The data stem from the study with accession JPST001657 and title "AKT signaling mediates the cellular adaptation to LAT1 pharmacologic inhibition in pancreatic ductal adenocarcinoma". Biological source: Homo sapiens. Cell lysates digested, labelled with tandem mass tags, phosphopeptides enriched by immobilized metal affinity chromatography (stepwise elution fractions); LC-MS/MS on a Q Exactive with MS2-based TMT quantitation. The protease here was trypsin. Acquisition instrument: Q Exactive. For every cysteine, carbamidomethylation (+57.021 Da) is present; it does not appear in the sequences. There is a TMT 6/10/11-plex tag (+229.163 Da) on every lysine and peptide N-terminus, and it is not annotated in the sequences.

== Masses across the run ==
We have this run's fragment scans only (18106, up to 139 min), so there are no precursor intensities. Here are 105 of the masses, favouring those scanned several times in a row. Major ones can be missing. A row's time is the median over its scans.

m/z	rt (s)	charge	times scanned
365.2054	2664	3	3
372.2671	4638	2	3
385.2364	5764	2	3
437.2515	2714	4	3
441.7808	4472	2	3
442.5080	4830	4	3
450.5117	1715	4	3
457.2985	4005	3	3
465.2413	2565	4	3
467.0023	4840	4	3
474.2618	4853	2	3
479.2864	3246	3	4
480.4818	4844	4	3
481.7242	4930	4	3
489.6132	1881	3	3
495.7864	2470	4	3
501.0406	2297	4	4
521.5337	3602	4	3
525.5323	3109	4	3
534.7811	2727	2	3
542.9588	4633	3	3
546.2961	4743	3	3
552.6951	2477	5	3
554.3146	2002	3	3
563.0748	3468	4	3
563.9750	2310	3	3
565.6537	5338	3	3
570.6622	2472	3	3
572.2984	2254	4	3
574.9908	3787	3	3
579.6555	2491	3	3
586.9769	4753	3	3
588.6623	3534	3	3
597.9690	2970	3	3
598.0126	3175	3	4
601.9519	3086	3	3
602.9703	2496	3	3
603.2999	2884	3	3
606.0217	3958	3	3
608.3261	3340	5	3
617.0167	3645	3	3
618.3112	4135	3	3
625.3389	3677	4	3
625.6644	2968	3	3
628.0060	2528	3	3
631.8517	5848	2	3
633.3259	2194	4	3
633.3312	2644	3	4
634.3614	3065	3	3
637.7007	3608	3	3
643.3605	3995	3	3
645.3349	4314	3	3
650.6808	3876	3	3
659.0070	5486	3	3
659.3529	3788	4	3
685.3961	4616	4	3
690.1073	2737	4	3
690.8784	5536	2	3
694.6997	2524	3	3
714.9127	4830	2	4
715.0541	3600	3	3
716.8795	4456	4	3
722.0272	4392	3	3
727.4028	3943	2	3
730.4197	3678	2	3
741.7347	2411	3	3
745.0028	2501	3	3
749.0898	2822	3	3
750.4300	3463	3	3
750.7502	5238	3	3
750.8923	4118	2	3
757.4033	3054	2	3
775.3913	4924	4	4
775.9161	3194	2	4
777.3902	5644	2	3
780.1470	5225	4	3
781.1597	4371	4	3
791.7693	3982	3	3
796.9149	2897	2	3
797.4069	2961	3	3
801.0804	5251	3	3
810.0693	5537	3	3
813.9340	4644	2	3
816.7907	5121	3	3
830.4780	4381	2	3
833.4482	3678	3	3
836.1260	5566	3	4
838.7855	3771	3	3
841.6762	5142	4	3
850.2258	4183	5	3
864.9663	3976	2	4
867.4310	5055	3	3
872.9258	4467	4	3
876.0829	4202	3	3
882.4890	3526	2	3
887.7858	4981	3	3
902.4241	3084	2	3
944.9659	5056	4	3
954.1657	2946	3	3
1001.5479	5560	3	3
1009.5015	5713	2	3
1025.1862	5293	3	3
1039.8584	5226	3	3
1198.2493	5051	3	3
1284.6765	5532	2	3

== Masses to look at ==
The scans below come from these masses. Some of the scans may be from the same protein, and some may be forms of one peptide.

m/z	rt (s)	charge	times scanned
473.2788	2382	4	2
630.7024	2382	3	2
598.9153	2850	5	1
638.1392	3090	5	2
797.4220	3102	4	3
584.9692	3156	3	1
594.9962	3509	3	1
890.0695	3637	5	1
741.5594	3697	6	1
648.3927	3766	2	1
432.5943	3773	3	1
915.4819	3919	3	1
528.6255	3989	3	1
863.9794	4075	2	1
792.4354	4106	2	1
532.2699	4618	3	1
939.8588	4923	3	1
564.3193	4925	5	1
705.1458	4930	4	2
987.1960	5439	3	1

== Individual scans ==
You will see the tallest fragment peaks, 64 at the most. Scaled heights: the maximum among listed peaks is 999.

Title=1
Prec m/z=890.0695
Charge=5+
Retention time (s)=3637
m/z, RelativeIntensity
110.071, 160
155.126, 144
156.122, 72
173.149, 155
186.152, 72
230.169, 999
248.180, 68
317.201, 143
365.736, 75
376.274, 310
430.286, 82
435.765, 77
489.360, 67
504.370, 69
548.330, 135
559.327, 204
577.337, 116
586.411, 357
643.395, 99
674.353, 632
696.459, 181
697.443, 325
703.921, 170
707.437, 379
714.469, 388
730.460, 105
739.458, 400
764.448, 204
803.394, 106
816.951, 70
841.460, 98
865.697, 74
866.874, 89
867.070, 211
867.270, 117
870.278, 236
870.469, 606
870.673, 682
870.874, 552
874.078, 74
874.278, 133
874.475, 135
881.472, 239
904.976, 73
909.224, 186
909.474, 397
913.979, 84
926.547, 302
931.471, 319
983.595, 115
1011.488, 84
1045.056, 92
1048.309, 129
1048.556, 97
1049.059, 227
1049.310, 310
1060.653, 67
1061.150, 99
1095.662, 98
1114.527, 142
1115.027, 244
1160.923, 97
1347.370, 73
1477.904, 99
Likeliest peptide: SLEN[Deamidated]ET[Phospho]LNKEEDCHSPTSKPPKPDQPLK via the M+1 peak, 90%
Labelled peaks: 376.27 [y1]; 489.36 [y2]; 586.41 [y3]; 714.47 [y4]; 926.55 [y6]; 1477.90 [y9]; 739.46 [y9^2]; 1060.65 [y13^2]; 707.44 [y13^3]; 317.20 [b1]; 430.29 [b2]; 559.33 [b3]; 674.35 [b4]; 803.39 [b5]; 696.46 [y4-H2O]; 697.44 [y4-NH3]; 730.46 [y9-H2O^2]; 1095.66 [y14-NH3^2]; 1114.53 [b15-H3PO4^2]; 870.28 [parent-H3PO4^5]; 643.40 [int PTSK]; 764.45 [int PPKPD]; 110.07 [immonium H]; 230.17 [cleaved tag]; 1061.15 [y13^2 M+1]; 1115.03 [b15-H3PO4^2 M+1]

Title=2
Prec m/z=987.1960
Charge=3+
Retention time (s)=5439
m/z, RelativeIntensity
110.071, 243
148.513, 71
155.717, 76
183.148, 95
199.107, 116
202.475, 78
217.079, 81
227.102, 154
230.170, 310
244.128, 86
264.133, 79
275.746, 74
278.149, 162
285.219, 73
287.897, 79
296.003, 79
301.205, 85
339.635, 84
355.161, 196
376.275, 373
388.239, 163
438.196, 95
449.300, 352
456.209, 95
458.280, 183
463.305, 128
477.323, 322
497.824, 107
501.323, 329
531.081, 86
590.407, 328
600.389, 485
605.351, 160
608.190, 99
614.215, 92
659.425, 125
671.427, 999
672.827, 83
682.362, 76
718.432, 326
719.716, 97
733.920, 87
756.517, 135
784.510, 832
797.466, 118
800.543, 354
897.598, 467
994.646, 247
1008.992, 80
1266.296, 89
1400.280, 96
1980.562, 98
Likeliest peptide: ASLVALPEQTASEEET[Phospho]PPPLLTK, 65% or ASLVALPEQT[Phospho]ASEEETPPPLLTK, 20% or ASLVALPEQTAS[Phospho]EEETPPPLLTK, 15%
Labelled peaks (best match): 376.28 [y1]; 477.32 [y2]; 590.41 [y3]; 800.54 [y5]; 897.60 [y6]; 449.30 [y6^2]; 994.65 [y7]; 497.82 [y7^2]; 301.21 [b1]; 388.24 [b2]; 501.32 [b3]; 600.39 [b4]; 671.43 [b5]; 784.51 [b6]; 756.52 [a6]; 199.11 [int PE-CO]; 217.08 [int SE]; 227.10 [int PE]; 355.16 [int PEQ]; 456.21 [int PEQT]; 230.17 [cleaved tag]

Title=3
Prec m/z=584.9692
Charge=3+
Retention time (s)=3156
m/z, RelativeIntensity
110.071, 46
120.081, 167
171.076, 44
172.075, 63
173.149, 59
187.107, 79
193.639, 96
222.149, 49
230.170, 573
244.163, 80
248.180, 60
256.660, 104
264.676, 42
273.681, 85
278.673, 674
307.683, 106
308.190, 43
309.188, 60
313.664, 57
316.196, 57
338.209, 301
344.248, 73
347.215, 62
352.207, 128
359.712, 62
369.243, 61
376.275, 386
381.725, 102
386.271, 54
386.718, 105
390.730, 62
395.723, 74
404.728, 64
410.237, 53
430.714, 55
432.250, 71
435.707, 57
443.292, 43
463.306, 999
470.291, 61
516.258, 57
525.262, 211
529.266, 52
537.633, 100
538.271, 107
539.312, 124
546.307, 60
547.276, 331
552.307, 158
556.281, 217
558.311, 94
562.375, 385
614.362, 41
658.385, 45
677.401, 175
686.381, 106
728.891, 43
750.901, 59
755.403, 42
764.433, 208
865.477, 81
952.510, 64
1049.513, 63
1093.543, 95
Likeliest peptide: RTS[Phospho]FSTSDVSK, 98%
Labelled peaks: 376.28 [y1]; 463.31 [y2]; 562.38 [y3]; 677.40 [y4]; 764.43 [y5]; 865.48 [y6]; 952.51 [y7]; 386.27 [b1]; 193.64 [b1^2]; 244.16 [b2^2]; 470.29 [b2-NH3]; 278.67 [b3-H3PO4^2]; 352.21 [b4-H3PO4^2]; 395.72 [b5-H3PO4^2]; 435.71 [b5-H2O^2]; 1093.54 [b8-H3PO4]; 547.28 [b8-H3PO4^2]; 552.31 [parent-H3PO4^3]; 187.11 [int VS]; 120.08 [immonium F]; 230.17 [cleaved tag]

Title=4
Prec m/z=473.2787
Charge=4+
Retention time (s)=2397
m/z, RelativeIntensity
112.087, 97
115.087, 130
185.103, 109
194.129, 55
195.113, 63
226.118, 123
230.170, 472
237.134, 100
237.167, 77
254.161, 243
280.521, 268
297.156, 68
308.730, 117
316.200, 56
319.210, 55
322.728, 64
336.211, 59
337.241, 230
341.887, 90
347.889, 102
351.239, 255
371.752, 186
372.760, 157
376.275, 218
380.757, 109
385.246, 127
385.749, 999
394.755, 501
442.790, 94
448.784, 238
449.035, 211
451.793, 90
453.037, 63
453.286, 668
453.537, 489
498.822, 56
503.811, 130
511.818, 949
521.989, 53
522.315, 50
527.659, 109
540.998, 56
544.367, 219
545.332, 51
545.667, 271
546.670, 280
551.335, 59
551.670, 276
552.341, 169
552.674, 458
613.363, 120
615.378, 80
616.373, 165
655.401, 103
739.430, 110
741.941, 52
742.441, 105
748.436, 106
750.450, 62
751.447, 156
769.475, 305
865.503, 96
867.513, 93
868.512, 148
Likeliest peptide: GKGS[Phospho]PRPQAPK, 99%
Labelled peaks: 376.28 [y1]; 237.17 [y2^2]; 544.37 [y3]; 769.48 [y5]; 385.25 [y5^2]; 511.82 [y7^2]; 322.73 [b2^2]; 351.24 [b3^2]; 655.40 [y4-NH3]; 385.75 [b4-H3PO4^2]; 448.78 [parent-H3PO4^4]; 297.16 [int PQA]; 112.09 [immonium R-NH3]; 230.17 [cleaved tag]; 449.04 [parent-H3PO4^4 M+1]

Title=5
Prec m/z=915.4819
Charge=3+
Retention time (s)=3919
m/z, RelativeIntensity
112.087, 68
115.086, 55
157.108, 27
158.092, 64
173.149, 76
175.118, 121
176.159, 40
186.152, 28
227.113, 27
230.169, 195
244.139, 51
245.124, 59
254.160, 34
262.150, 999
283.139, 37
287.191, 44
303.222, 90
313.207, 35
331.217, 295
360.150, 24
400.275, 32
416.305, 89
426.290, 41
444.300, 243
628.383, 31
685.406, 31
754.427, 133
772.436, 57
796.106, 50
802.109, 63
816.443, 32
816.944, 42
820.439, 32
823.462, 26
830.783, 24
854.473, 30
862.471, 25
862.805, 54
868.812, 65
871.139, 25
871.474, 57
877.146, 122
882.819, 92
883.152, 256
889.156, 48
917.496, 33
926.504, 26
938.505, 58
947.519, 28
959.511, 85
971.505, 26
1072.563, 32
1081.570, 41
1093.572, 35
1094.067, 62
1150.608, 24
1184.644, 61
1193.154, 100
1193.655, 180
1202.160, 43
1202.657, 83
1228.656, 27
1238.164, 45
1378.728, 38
Likeliest peptide: TLPSGS[Phospho]PRPGQLERPTSLALDSR, 98%
Labelled peaks: 175.12 [y1]; 262.15 [y2]; 959.51 [y9]; 820.44 [y15^2]; 331.22 [b1]; 444.30 [b2]; 628.38 [b4]; 685.41 [b5]; 157.11 [y1-H2O]; 158.09 [y1-NH3]; 244.14 [y2-H2O]; 245.12 [y2-NH3]; 360.15 [y3-NH3]; 938.51 [y17-NH3^2]; 426.29 [b2-H2O]; 754.43 [b6-H3PO4]; 1193.15 [b21-H3PO4^2]; 303.22 [a1]; 416.31 [a2]; 882.82 [parent-H3PO4^3]; 254.16 [int PR]; 283.14 [int PGQ]; 112.09 [immonium R-NH3]; 230.17 [cleaved tag]; 883.15 [parent-H3PO4^3 M+1]; 1193.66 [b21-H3PO4^2 M+1]

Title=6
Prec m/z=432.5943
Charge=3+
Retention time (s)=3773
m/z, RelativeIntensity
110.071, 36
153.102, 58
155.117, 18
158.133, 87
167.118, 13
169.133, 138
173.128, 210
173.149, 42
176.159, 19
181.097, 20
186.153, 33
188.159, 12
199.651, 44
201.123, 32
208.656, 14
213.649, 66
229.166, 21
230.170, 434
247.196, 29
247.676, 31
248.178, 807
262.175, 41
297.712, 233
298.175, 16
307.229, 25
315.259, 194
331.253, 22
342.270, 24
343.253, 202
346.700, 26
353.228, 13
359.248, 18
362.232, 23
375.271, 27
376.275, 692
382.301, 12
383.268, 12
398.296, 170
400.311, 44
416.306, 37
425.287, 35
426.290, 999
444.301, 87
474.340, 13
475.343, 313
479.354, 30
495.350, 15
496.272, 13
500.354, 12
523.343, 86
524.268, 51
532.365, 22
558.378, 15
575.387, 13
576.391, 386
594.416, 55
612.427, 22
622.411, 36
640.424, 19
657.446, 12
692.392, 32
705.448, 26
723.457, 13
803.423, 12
Likeliest peptide: IT[Phospho]PVTVK, 99%
Labelled peaks: 376.28 [y1]; 475.34 [y2]; 576.39 [y3]; 343.25 [b1]; 524.27 [b2]; 359.25 [y1-NH3]; 558.38 [y3-H2O]; 657.45 [y4-H2O]; 426.29 [b2-H3PO4]; 523.34 [b3-H3PO4]; 622.41 [b4-H3PO4]; 723.46 [b5-H3PO4]; 803.42 [b5-H2O]; 315.26 [a1]; 496.27 [a2]; 173.13 [int VT-CO]; 201.12 [int VT]; 298.18 [int PVT]; 230.17 [cleaved tag]

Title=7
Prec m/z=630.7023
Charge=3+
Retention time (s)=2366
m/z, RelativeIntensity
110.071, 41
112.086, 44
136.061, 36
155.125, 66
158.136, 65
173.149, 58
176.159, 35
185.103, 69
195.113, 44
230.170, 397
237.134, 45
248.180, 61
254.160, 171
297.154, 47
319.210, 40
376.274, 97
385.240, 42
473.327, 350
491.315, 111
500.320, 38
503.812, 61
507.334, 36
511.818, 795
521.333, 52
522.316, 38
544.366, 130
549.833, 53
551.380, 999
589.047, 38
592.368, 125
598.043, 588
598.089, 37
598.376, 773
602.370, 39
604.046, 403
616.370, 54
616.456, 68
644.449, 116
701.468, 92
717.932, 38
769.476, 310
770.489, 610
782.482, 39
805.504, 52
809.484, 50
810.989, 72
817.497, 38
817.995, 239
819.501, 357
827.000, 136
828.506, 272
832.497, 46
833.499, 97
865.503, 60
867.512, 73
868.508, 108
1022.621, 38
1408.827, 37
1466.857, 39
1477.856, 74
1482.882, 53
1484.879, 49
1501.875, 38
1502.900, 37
The same neutral mass as scan 4, at another charge. Shared peaks include that scan's y1, y3, y5, y5^2 and y7^2.
Likeliest peptide: GKGS[Phospho]PRPQAPK, 99%
Labelled peaks: 376.27 [y1]; 473.33 [y2]; 544.37 [y3]; 769.48 [y5]; 385.24 [y5^2]; 1022.62 [y7]; 511.82 [y7^2]; 644.45 [b2]; 701.47 [b3]; 770.49 [b4-H3PO4]; 616.46 [a2]; 598.04 [parent-H3PO4^3]; 297.15 [int PQA]; 112.09 [immonium R-NH3]; 230.17 [cleaved tag]; 598.38 [parent-H3PO4^3 M+1]

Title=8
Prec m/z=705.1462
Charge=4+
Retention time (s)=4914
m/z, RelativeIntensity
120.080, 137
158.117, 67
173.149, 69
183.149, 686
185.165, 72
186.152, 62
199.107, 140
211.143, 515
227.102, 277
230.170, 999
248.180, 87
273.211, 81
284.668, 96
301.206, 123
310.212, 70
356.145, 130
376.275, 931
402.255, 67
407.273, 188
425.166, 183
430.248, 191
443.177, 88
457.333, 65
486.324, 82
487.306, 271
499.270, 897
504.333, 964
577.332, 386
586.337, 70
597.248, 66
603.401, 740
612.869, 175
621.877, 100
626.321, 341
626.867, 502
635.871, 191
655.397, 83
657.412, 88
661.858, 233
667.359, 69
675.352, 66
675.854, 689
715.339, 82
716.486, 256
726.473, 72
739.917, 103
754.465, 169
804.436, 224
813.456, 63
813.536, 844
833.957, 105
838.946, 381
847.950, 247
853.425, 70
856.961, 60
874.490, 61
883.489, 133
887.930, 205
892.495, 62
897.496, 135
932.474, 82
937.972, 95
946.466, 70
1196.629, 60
Likeliest peptide: AES[Phospho]PAEKVPEESVLPLVQK, 99%
Labelled peaks: 376.28 [y1]; 504.33 [y2]; 603.40 [y3]; 716.49 [y4]; 813.54 [y5]; 407.27 [y5^2]; 301.21 [b1]; 430.25 [b2]; 597.25 [b3]; 626.32 [b7^2]; 675.85 [b8^2]; 853.43 [b11^2]; 946.47 [b13^2]; 486.32 [y2-H2O]; 487.31 [y2-NH3]; 612.87 [y9-NH3^2]; 499.27 [b3-H3PO4]; 667.36 [b5-H3PO4]; 577.33 [b7-H3PO4^2]; 626.87 [b8-H3PO4^2]; 739.92 [b10-H3PO4^2]; 804.44 [b11-H3PO4^2]; 847.95 [b12-H3PO4^2]; 887.93 [b12-H2O^2]; 273.21 [a1]; 402.26 [a2]; 183.15 [int LP-CO]; 199.11 [int PE-CO]; 211.14 [int LP]; 227.10 [int PE]; 310.21 [int VLP]; 356.15 [int PEE]; 443.18 [int PEES]; 457.33 [int KV]; 655.40 [int PAEK]; 657.41 [int AEKV]; 754.47 [int PAEKV]; 230.17 [cleaved tag]

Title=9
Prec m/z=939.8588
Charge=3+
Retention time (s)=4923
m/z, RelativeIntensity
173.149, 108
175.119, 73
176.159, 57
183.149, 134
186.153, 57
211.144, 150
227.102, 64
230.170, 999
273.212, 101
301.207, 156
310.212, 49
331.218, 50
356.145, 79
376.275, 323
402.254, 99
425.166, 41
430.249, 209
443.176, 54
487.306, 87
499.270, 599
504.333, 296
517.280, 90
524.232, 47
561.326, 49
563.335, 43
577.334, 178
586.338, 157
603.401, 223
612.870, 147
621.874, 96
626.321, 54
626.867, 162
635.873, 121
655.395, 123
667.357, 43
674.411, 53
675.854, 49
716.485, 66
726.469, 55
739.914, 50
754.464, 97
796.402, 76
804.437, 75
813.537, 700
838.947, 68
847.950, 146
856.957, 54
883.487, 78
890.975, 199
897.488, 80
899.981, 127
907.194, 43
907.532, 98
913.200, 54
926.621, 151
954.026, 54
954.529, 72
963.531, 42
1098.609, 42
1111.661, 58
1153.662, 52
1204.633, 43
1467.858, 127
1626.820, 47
Same neutral mass as scan 8, in a different charge state and at about the same time. Recurring here: scan 8's b2, b7^2, b8^2, y1, y2, y3, y4 and y5.
Likeliest peptide: AES[Phospho]PAEKVPEESVLPLVQK, 99%
Labelled peaks: 376.28 [y1]; 504.33 [y2]; 603.40 [y3]; 716.49 [y4]; 813.54 [y5]; 926.62 [y6]; 1467.86 [y11]; 301.21 [b1]; 430.25 [b2]; 626.32 [b7^2]; 675.85 [b8^2]; 487.31 [y2-NH3]; 612.87 [y9-NH3^2]; 499.27 [b3-H3PO4]; 667.36 [b5-H3PO4]; 796.40 [b6-H3PO4]; 1153.66 [b7-H3PO4]; 577.33 [b7-H3PO4^2]; 626.87 [b8-H3PO4^2]; 739.91 [b10-H3PO4^2]; 804.44 [b11-H3PO4^2]; 847.95 [b12-H3PO4^2]; 897.49 [b13-H3PO4^2]; 954.03 [b14-H3PO4^2]; 273.21 [a1]; 402.25 [a2]; 907.19 [parent-H3PO4^3]; 183.15 [int LP-CO]; 211.14 [int LP]; 227.10 [int PE]; 310.21 [int VLP]; 356.15 [int PEE]; 443.18 [int PEES]; 655.40 [int PAEK]; 754.46 [int PAEKV]; 230.17 [cleaved tag]; 907.53 [parent-H3PO4^3 M+1]; 954.53 [b14-H3PO4^2 M+1]

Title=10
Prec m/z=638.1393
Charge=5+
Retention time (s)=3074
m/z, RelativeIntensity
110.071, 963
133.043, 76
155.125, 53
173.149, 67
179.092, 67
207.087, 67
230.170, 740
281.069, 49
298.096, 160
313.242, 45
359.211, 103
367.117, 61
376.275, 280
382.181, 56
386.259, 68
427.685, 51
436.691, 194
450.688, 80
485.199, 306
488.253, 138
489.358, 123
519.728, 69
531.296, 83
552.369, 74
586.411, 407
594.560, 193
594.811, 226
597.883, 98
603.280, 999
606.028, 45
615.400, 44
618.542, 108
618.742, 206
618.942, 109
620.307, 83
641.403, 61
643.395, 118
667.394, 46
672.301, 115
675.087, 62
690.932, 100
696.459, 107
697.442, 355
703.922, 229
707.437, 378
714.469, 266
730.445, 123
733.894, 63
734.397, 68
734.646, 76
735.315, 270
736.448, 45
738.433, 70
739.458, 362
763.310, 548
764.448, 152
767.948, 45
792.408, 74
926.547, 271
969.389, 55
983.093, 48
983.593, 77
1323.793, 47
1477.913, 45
Likeliest peptide: EEDCHS[Phospho]PTSKPPKPDQPLK, 98%
Labelled peaks: 376.28 [y1]; 489.36 [y2]; 586.41 [y3]; 714.47 [y4]; 926.55 [y6]; 690.93 [y8^2]; 1477.91 [y9]; 739.46 [y9^2]; 641.40 [y11^3]; 675.09 [y12^3]; 707.44 [y13^3]; 359.21 [b1]; 488.25 [b2]; 603.28 [b3]; 763.31 [b4]; 450.69 [b5^2]; 696.46 [y4-H2O]; 697.44 [y4-NH3]; 969.39 [b6-H3PO4]; 485.20 [b6-H3PO4^2]; 735.32 [a4]; 618.54 [parent-H3PO4^5]; 298.10 [int CH]; 552.37 [int KPP]; 643.40 [int PTSK]; 667.39 [int PKPD]; 764.45 [int PPKPD]; 110.07 [immonium H]; 133.04 [immonium C(cam)]; 230.17 [cleaved tag]; 618.74 [parent-H3PO4^5 M+1]; 618.94 [parent-H3PO4^5 M+2]

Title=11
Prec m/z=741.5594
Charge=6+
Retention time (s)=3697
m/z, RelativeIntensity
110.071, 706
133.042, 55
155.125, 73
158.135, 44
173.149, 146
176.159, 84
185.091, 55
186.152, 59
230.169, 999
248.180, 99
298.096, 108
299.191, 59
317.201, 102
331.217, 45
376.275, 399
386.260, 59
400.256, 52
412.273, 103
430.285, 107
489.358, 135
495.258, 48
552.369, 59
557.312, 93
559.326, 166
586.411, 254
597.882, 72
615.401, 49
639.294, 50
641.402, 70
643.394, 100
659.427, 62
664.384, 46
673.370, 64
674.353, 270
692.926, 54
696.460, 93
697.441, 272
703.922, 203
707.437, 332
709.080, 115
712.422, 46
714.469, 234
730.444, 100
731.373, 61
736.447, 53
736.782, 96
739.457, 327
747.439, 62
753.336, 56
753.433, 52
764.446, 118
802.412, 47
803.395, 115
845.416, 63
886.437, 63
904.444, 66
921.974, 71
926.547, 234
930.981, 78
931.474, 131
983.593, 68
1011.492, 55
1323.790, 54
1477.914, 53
Likeliest peptide: SLENETLNKEEDCHS[Phospho]PTSKPPKPDQPLK, 45% or SLENET[Phospho]LNKEEDCHSPTSKPPKPDQPLK, 30% or SLENETLNKEEDCHSPTS[Phospho]KPPKPDQPLK, 5% or SLENETLNKEEDCHSPT[Phospho]SKPPKPDQPLK, 5%
Labelled peaks (best match): 376.28 [y1]; 489.36 [y2]; 586.41 [y3]; 714.47 [y4]; 926.55 [y6]; 1477.91 [y9]; 739.46 [y9^2]; 641.40 [y11^3]; 707.44 [y13^3]; 317.20 [b1]; 430.29 [b2]; 559.33 [b3]; 673.37 [b4]; 802.41 [b5]; 930.98 [b12^2]; 696.46 [y4-H2O]; 697.44 [y4-NH3]; 412.27 [b2-H2O]; 886.44 [b6-NH3]; 921.97 [b12-H2O^2]; 298.10 [int CH]; 552.37 [int KPP]; 643.39 [int PTSK]; 731.37 [int KEED]; 764.45 [int PPKPD]; 110.07 [immonium H]; 133.04 [immonium C(cam)]; 230.17 [cleaved tag]; 931.47 [b12^2 M+1]

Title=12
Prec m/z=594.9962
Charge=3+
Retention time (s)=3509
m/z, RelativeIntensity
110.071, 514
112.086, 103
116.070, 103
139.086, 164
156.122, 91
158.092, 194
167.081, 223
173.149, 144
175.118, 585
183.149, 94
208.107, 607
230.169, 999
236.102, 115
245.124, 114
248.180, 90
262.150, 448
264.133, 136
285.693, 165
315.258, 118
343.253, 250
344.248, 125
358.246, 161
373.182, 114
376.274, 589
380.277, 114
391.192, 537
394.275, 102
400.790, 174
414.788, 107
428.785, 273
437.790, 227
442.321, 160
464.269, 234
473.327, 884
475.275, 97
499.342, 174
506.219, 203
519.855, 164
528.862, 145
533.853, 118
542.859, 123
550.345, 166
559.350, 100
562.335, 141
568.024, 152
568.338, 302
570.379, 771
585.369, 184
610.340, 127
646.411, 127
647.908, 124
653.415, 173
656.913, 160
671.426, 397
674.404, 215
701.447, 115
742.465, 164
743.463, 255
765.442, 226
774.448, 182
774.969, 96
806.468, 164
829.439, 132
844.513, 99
Likeliest peptide: no reliable match

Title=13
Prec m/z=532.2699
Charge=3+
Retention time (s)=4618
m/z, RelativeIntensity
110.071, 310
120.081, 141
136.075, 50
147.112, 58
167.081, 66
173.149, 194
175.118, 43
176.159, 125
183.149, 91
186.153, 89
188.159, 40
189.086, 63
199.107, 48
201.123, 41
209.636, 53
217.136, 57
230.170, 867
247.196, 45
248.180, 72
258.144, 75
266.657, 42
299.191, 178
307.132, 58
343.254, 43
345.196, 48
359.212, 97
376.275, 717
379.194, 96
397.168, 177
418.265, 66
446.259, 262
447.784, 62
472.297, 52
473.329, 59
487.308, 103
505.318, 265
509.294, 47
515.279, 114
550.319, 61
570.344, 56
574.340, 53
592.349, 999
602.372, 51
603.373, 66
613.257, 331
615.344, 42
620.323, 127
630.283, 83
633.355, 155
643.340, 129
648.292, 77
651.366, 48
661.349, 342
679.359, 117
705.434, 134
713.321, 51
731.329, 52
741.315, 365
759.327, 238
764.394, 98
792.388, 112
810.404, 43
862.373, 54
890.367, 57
Likeliest peptide: S[Phospho]FSQMISEK, 99%
Labelled peaks: 376.28 [y1]; 505.32 [y2]; 592.35 [y3]; 705.43 [y4]; 397.17 [b1]; 759.33 [b4]; 890.37 [b5]; 487.31 [y2-H2O]; 574.34 [y3-H2O]; 446.26 [b2-H3PO4]; 613.26 [b3-H2O]; 661.35 [b4-H3PO4]; 741.32 [b4-H2O]; 792.39 [b5-H3PO4]; 731.33 [a4]; 862.37 [a5]; 201.12 [int IS]; 120.08 [immonium F]; 230.17 [cleaved tag]

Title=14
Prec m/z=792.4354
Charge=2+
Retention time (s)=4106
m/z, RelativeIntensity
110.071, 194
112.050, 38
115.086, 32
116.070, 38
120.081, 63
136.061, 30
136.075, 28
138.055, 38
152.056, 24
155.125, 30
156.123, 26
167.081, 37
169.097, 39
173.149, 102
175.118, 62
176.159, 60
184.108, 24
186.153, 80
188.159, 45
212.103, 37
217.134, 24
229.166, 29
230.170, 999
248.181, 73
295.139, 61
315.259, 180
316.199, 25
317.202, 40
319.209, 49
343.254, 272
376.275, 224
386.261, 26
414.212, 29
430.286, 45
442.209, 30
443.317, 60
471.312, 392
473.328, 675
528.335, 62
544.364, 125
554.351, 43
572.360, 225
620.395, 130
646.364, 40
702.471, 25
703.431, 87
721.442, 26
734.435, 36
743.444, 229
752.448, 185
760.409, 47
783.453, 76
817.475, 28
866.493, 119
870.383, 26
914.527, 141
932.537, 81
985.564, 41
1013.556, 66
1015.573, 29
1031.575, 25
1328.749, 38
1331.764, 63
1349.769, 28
Likeliest peptide: LQTPNT[Phospho]FPK, 98%
Labelled peaks: 376.28 [y1]; 473.33 [y2]; 620.40 [y3]; 343.25 [b1]; 471.31 [b2]; 572.36 [b3]; 783.45 [b5]; 703.43 [y4-H3PO4]; 817.48 [y5-H3PO4]; 914.53 [y6-H3PO4]; 1015.57 [y7-H3PO4]; 554.35 [b3-H2O]; 866.49 [b6-H3PO4]; 1013.56 [b7-H3PO4]; 315.26 [a1]; 443.32 [a2]; 544.36 [a3]; 743.44 [parent-H3PO4^2]; 184.11 [int PN-CO]; 212.10 [int PN]; 120.08 [immonium F]; 230.17 [cleaved tag]

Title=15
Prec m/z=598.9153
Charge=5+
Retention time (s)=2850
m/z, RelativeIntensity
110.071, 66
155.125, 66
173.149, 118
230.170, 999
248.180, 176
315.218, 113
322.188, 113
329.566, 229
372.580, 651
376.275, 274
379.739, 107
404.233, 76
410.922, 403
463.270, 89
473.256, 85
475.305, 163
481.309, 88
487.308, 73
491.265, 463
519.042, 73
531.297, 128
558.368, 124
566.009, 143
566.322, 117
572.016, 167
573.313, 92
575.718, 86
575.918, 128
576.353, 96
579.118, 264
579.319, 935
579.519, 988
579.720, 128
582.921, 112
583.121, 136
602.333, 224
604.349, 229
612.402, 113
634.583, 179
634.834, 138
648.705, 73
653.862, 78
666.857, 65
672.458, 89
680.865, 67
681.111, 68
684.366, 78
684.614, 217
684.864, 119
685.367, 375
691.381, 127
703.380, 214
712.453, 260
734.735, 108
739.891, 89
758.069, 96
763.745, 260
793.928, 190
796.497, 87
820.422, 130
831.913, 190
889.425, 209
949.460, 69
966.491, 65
Likeliest peptide: SSSISEEKGDS[Phospho]DDEKPRK, 99%
Labelled peaks: 376.28 [y1]; 315.22 [y3^2]; 329.57 [y4^3]; 558.37 [y5^2]; 372.58 [y5^3]; 410.92 [y6^3]; 404.23 [b2]; 491.27 [b3]; 604.35 [b4]; 691.38 [b5]; 820.42 [b6]; 949.46 [b7]; 653.86 [b8^2]; 739.89 [b10^2]; 612.40 [y3-NH3]; 793.93 [y10-H3PO4^2]; 473.26 [b3-H2O]; 831.91 [b12-H3PO4^2]; 889.43 [b13-H3PO4^2]; 463.27 [a3]; 576.35 [a4]; 579.32 [parent-H3PO4^5]; 602.33 [int DEK]; 703.38 [int SEEK]; 230.17 [cleaved tag]; 579.52 [parent-H3PO4^5 M+1]; 579.72 [parent-H3PO4^5 M+2]

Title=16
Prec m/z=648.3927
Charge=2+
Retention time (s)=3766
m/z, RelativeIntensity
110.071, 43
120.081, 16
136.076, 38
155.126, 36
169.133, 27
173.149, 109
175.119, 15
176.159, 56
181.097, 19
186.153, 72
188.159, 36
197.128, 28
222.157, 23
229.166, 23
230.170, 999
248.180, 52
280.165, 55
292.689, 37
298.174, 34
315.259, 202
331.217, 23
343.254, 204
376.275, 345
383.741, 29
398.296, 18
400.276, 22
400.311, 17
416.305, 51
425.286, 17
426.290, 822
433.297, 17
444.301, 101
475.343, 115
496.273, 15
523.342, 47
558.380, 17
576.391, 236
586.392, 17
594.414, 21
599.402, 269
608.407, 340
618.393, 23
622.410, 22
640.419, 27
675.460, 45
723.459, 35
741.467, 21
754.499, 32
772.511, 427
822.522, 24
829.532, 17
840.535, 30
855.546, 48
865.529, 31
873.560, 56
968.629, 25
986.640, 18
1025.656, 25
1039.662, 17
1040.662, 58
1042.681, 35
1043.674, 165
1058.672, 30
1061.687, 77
The same neutral mass as scan 6, in a different charge state and at about the same time. Recurring here: scan 6's b1, y1, y2 and y3.
Likeliest peptide: IT[Phospho]PVTVK, 99%
Labelled peaks: 376.28 [y1]; 475.34 [y2]; 576.39 [y3]; 675.46 [y4]; 772.51 [y5]; 343.25 [b1]; 558.38 [y3-H2O]; 754.50 [y5-H2O]; 855.55 [y6-H3PO4]; 426.29 [b2-H3PO4]; 523.34 [b3-H3PO4]; 622.41 [b4-H3PO4]; 723.46 [b5-H3PO4]; 822.52 [b6-H3PO4]; 315.26 [a1]; 496.27 [a2]; 599.40 [parent-H3PO4^2]; 169.13 [int PV-CO]; 197.13 [int PV]; 280.17 [int PVT-H2O]; 298.17 [int PVT]; 230.17 [cleaved tag]

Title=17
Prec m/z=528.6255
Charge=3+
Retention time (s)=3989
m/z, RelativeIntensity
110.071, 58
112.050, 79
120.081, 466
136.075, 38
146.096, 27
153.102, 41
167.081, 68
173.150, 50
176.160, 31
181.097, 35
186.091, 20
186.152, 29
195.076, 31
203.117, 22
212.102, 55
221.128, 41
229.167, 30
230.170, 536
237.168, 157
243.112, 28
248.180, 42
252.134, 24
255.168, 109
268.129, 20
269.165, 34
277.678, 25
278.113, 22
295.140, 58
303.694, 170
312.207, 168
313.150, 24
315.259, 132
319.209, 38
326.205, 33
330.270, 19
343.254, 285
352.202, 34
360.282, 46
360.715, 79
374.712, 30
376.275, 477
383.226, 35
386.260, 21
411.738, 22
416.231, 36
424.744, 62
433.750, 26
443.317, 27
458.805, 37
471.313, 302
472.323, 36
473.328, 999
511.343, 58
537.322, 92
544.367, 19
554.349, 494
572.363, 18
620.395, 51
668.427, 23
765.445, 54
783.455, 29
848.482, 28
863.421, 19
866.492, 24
Same neutral mass as scan 14, in a different charge state, but 2 min earlier. A modification may sit on another residue here, which would move the fragments between the two sites. Shared peaks include scan 14's b1, b2, y1, y2 and y3.
Likeliest peptide: LQT[Phospho]PNTFPK, 99%
Labelled peaks: 376.28 [y1]; 473.33 [y2]; 237.17 [y2^2]; 620.40 [y3]; 343.25 [b1]; 471.31 [b2]; 863.42 [b5]; 554.35 [b3-H3PO4]; 765.45 [b5-H3PO4]; 866.49 [b6-H3PO4]; 315.26 [a1]; 443.32 [a2]; 212.10 [int PN]; 295.14 [int PNT-H2O]; 313.15 [int PNT]; 120.08 [immonium F]; 230.17 [cleaved tag]

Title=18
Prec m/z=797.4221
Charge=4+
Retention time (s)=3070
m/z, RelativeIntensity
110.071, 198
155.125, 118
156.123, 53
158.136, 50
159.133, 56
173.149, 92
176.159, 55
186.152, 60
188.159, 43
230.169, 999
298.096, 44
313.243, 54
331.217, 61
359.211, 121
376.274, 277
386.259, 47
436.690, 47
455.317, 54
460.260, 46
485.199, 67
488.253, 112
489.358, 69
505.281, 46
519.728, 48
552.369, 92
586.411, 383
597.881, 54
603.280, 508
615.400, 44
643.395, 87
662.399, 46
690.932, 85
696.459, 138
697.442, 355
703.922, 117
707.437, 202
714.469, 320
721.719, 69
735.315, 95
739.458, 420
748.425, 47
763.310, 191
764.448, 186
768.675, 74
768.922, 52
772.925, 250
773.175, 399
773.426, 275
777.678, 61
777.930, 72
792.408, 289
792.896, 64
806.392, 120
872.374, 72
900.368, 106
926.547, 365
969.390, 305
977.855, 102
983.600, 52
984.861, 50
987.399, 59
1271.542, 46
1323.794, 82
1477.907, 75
The same neutral mass as scan 10, in a different charge state and at about the same time. Shared peaks include that scan's y2, y3, y4, y6, y8^2, y9, y9^2 and y13^3.
Likeliest peptide: EEDCHS[Phospho]PTSKPPKPDQPLK, 85% or EEDCHSPT[Phospho]SKPPKPDQPLK, 10% or EEDCHSPTS[Phospho]KPPKPDQPLK, 5%
Labelled peaks (best match): 376.27 [y1]; 489.36 [y2]; 586.41 [y3]; 714.47 [y4]; 926.55 [y6]; 690.93 [y8^2]; 1477.91 [y9]; 739.46 [y9^2]; 707.44 [y13^3]; 359.21 [b1]; 488.25 [b2]; 603.28 [b3]; 763.31 [b4]; 900.37 [b5]; 696.46 [y4-H2O]; 697.44 [y4-NH3]; 969.39 [b6-H3PO4]; 485.20 [b6-H3PO4^2]; 806.39 [b10-H3PO4^2]; 331.22 [a1]; 460.26 [a2]; 735.32 [a4]; 872.37 [a5]; 772.93 [parent-H3PO4^4]; 298.10 [int CH]; 455.32 [int KP]; 552.37 [int KPP]; 643.40 [int PTSK]; 764.45 [int PPKPD]; 110.07 [immonium H]; 230.17 [cleaved tag]; 773.18 [parent-H3PO4^4 M+1]; 773.43 [parent-H3PO4^4 M+2]

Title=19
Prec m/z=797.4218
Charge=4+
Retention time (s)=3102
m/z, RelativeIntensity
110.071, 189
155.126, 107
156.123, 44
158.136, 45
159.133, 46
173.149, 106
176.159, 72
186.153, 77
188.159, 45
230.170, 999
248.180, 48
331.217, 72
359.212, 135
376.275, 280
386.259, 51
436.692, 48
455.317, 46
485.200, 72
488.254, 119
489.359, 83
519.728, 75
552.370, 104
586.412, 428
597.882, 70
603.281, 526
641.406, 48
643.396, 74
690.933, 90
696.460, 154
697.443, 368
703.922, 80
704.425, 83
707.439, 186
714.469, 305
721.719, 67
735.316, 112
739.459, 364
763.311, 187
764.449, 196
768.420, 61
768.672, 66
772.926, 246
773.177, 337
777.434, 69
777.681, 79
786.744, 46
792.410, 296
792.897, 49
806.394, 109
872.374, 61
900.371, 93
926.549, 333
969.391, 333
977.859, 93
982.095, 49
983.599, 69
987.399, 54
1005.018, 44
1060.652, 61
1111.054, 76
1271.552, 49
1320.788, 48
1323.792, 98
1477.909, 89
Same precursor as scan 18. Recurring here: that scan's y2, y3, y4, y6, y8^2, y9, y9^2 and y13^3.
Likeliest peptide: EEDCHS[Phospho]PTSKPPKPDQPLK, 95%
Labelled peaks: 376.28 [y1]; 489.36 [y2]; 586.41 [y3]; 714.47 [y4]; 926.55 [y6]; 690.93 [y8^2]; 1477.91 [y9]; 739.46 [y9^2]; 641.41 [y11^3]; 1060.65 [y13^2]; 707.44 [y13^3]; 359.21 [b1]; 488.25 [b2]; 603.28 [b3]; 763.31 [b4]; 900.37 [b5]; 696.46 [y4-H2O]; 697.44 [y4-NH3]; 969.39 [b6-H3PO4]; 485.20 [b6-H3PO4^2]; 806.39 [b10-H3PO4^2]; 331.22 [a1]; 735.32 [a4]; 872.37 [a5]; 772.93 [parent-H3PO4^4]; 455.32 [int KP]; 552.37 [int KPP]; 643.40 [int PTSK]; 764.45 [int PPKPD]; 110.07 [immonium H]; 230.17 [cleaved tag]; 773.18 [parent-H3PO4^4 M+1]

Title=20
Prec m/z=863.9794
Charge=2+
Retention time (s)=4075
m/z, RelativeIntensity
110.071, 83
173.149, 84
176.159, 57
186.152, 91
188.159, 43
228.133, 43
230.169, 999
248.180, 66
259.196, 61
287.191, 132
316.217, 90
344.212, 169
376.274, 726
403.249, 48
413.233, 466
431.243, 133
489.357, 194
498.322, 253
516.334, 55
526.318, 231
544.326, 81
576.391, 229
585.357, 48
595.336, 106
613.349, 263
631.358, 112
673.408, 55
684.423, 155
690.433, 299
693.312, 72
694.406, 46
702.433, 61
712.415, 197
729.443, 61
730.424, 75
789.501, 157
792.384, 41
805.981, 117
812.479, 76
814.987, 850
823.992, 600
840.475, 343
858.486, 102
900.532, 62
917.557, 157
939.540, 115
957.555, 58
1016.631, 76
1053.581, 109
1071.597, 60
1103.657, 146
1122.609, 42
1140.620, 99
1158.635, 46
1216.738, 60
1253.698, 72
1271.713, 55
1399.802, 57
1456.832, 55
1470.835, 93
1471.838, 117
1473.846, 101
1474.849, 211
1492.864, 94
Likeliest peptide: GGS[Phospho]ISVQVNSIK, 98%
Labelled peaks: 376.27 [y1]; 489.36 [y2]; 576.39 [y3]; 690.43 [y4]; 789.50 [y5]; 917.56 [y6]; 1016.63 [y7]; 1103.66 [y8]; 1216.74 [y9]; 287.19 [b1]; 344.21 [b2]; 673.41 [y4-NH3]; 900.53 [y6-NH3]; 413.23 [b3-H3PO4]; 526.32 [b4-H3PO4]; 613.35 [b5-H3PO4]; 693.31 [b5-H2O]; 712.42 [b6-H3PO4]; 792.38 [b6-H2O]; 840.48 [b7-H3PO4]; 939.54 [b8-H3PO4]; 1053.58 [b9-H3PO4]; 1140.62 [b10-H3PO4]; 1253.70 [b11-H3PO4]; 259.20 [a1]; 316.22 [a2]; 814.99 [parent-H3PO4^2]; 228.13 [int VQ]; 230.17 [cleaved tag]

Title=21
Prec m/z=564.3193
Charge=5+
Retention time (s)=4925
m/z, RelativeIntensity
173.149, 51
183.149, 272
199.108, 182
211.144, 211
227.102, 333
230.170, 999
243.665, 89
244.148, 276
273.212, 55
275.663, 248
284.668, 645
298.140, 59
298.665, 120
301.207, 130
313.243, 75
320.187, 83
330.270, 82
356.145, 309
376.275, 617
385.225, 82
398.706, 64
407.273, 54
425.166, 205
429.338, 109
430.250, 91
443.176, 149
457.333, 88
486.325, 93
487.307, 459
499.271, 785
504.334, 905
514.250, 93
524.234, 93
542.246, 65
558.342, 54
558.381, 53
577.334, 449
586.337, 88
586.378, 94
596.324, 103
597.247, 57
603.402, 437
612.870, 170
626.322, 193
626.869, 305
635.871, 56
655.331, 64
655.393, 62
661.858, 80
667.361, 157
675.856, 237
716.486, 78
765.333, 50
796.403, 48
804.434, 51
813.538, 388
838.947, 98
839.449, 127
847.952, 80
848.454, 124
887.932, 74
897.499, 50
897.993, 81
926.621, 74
Same neutral mass as scan 8, in a different charge state and at about the same time. The peaks in common include that scan's b7^2, b8^2, y1, y2, y3, y4, y5 and y5^2.
Likeliest peptide: AES[Phospho]PAEKVPEESVLPLVQK, 99%
Labelled peaks: 376.28 [y1]; 504.33 [y2]; 603.40 [y3]; 716.49 [y4]; 813.54 [y5]; 407.27 [y5^2]; 926.62 [y6]; 301.21 [b1]; 430.25 [b2]; 597.25 [b3]; 765.33 [b5]; 626.32 [b7^2]; 675.86 [b8^2]; 486.33 [y2-H2O]; 487.31 [y2-NH3]; 586.38 [y3-NH3]; 612.87 [y9-NH3^2]; 499.27 [b3-H3PO4]; 596.32 [b4-H3PO4]; 667.36 [b5-H3PO4]; 796.40 [b6-H3PO4]; 577.33 [b7-H3PO4^2]; 626.87 [b8-H3PO4^2]; 804.43 [b11-H3PO4^2]; 847.95 [b12-H3PO4^2]; 887.93 [b12-H2O^2]; 273.21 [a1]; 183.15 [int LP-CO]; 199.11 [int PE-CO]; 211.14 [int LP]; 227.10 [int PE]; 298.14 [int PAE]; 356.15 [int PEE]; 429.34 [int KV-CO]; 443.18 [int PEES]; 457.33 [int KV]; 542.25 [int PEESV]; 558.34 [int AEK]; 655.33 [int PEESVL]; 655.39 [int PAEK]; 230.17 [cleaved tag]; 848.45 [b12-H3PO4^2 M+1]

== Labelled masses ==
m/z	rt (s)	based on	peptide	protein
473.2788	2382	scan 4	GKGS[Phospho]PRPQAPK	NOLC1
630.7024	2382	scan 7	GKGS[Phospho]PRPQAPK	NOLC1
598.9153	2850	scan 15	SSSISEEKGDS[Phospho]DDEKPRK	ACIN1
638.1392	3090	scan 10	EEDCHS[Phospho]PTSKPPKPDQPLK	EIF4B
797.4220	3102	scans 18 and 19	EEDCHS[Phospho]PTSKPPKPDQPLK	EIF4B
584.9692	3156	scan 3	RTS[Phospho]FSTSDVSK	MYO9B
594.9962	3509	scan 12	not assigned	-
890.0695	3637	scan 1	SLEN[Deamidated]ET[Phospho]LNKEEDCHSPTSKPPKPDQPLK via the M+1 peak	EIF4B
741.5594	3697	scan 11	SLENETLNKEEDCHS[Phospho]PTSKPPKPDQPLK (site uncertain)	EIF4B
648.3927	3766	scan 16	IT[Phospho]PVTVK	NOLC1
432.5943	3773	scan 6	IT[Phospho]PVTVK	NOLC1
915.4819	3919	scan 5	TLPSGS[Phospho]PRPGQLERPTSLALDSR	MYO9B
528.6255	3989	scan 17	LQT[Phospho]PNTFPK	NOLC1
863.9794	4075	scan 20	GGS[Phospho]ISVQVNSIK	NOLC1
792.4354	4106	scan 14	LQTPNT[Phospho]FPK	NOLC1
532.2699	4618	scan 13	S[Phospho]FSQMISEK	MYO9B
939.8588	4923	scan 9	AES[Phospho]PAEKVPEESVLPLVQK	ACIN1
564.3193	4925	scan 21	AES[Phospho]PAEKVPEESVLPLVQK	ACIN1
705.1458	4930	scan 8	AES[Phospho]PAEKVPEESVLPLVQK	ACIN1
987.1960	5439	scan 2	ASLVALPEQTASEEET[Phospho]PPPLLTK (site uncertain)	ACIN1

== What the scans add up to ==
- Scans 1, 10, 11, 18 and 19: 2 peptides of Eukaryotic translation initiation factor 4B (EIF4B, P23588). These scans cover residues 445-472 of its 611 residues.
- Scans 2, 8, 9, 15 and 21: 3 peptides of Apoptotic chromatin condensation inducer in the nucleus (ACIN1, Q9UKV3). These scans cover residues 206-223, 399-421 and 488-506 of its 1341 residues.
- Scans 3, 5 and 13: 3 peptides of Unconventional myosin-IXb (MYO9B, Q13459). These scans cover residues 1043-1051, 1237-1259 and 1352-1362 of its 2157 residues.
- Scans 4, 6, 7, 14, 16, 17 and 20: 4 peptides of Nucleolar and coiled-body phosphoprotein 1 (NOLC1, Q14978). These scans cover residues 187-193, 535-545, 605-613 and 684-695 of its 699 residues.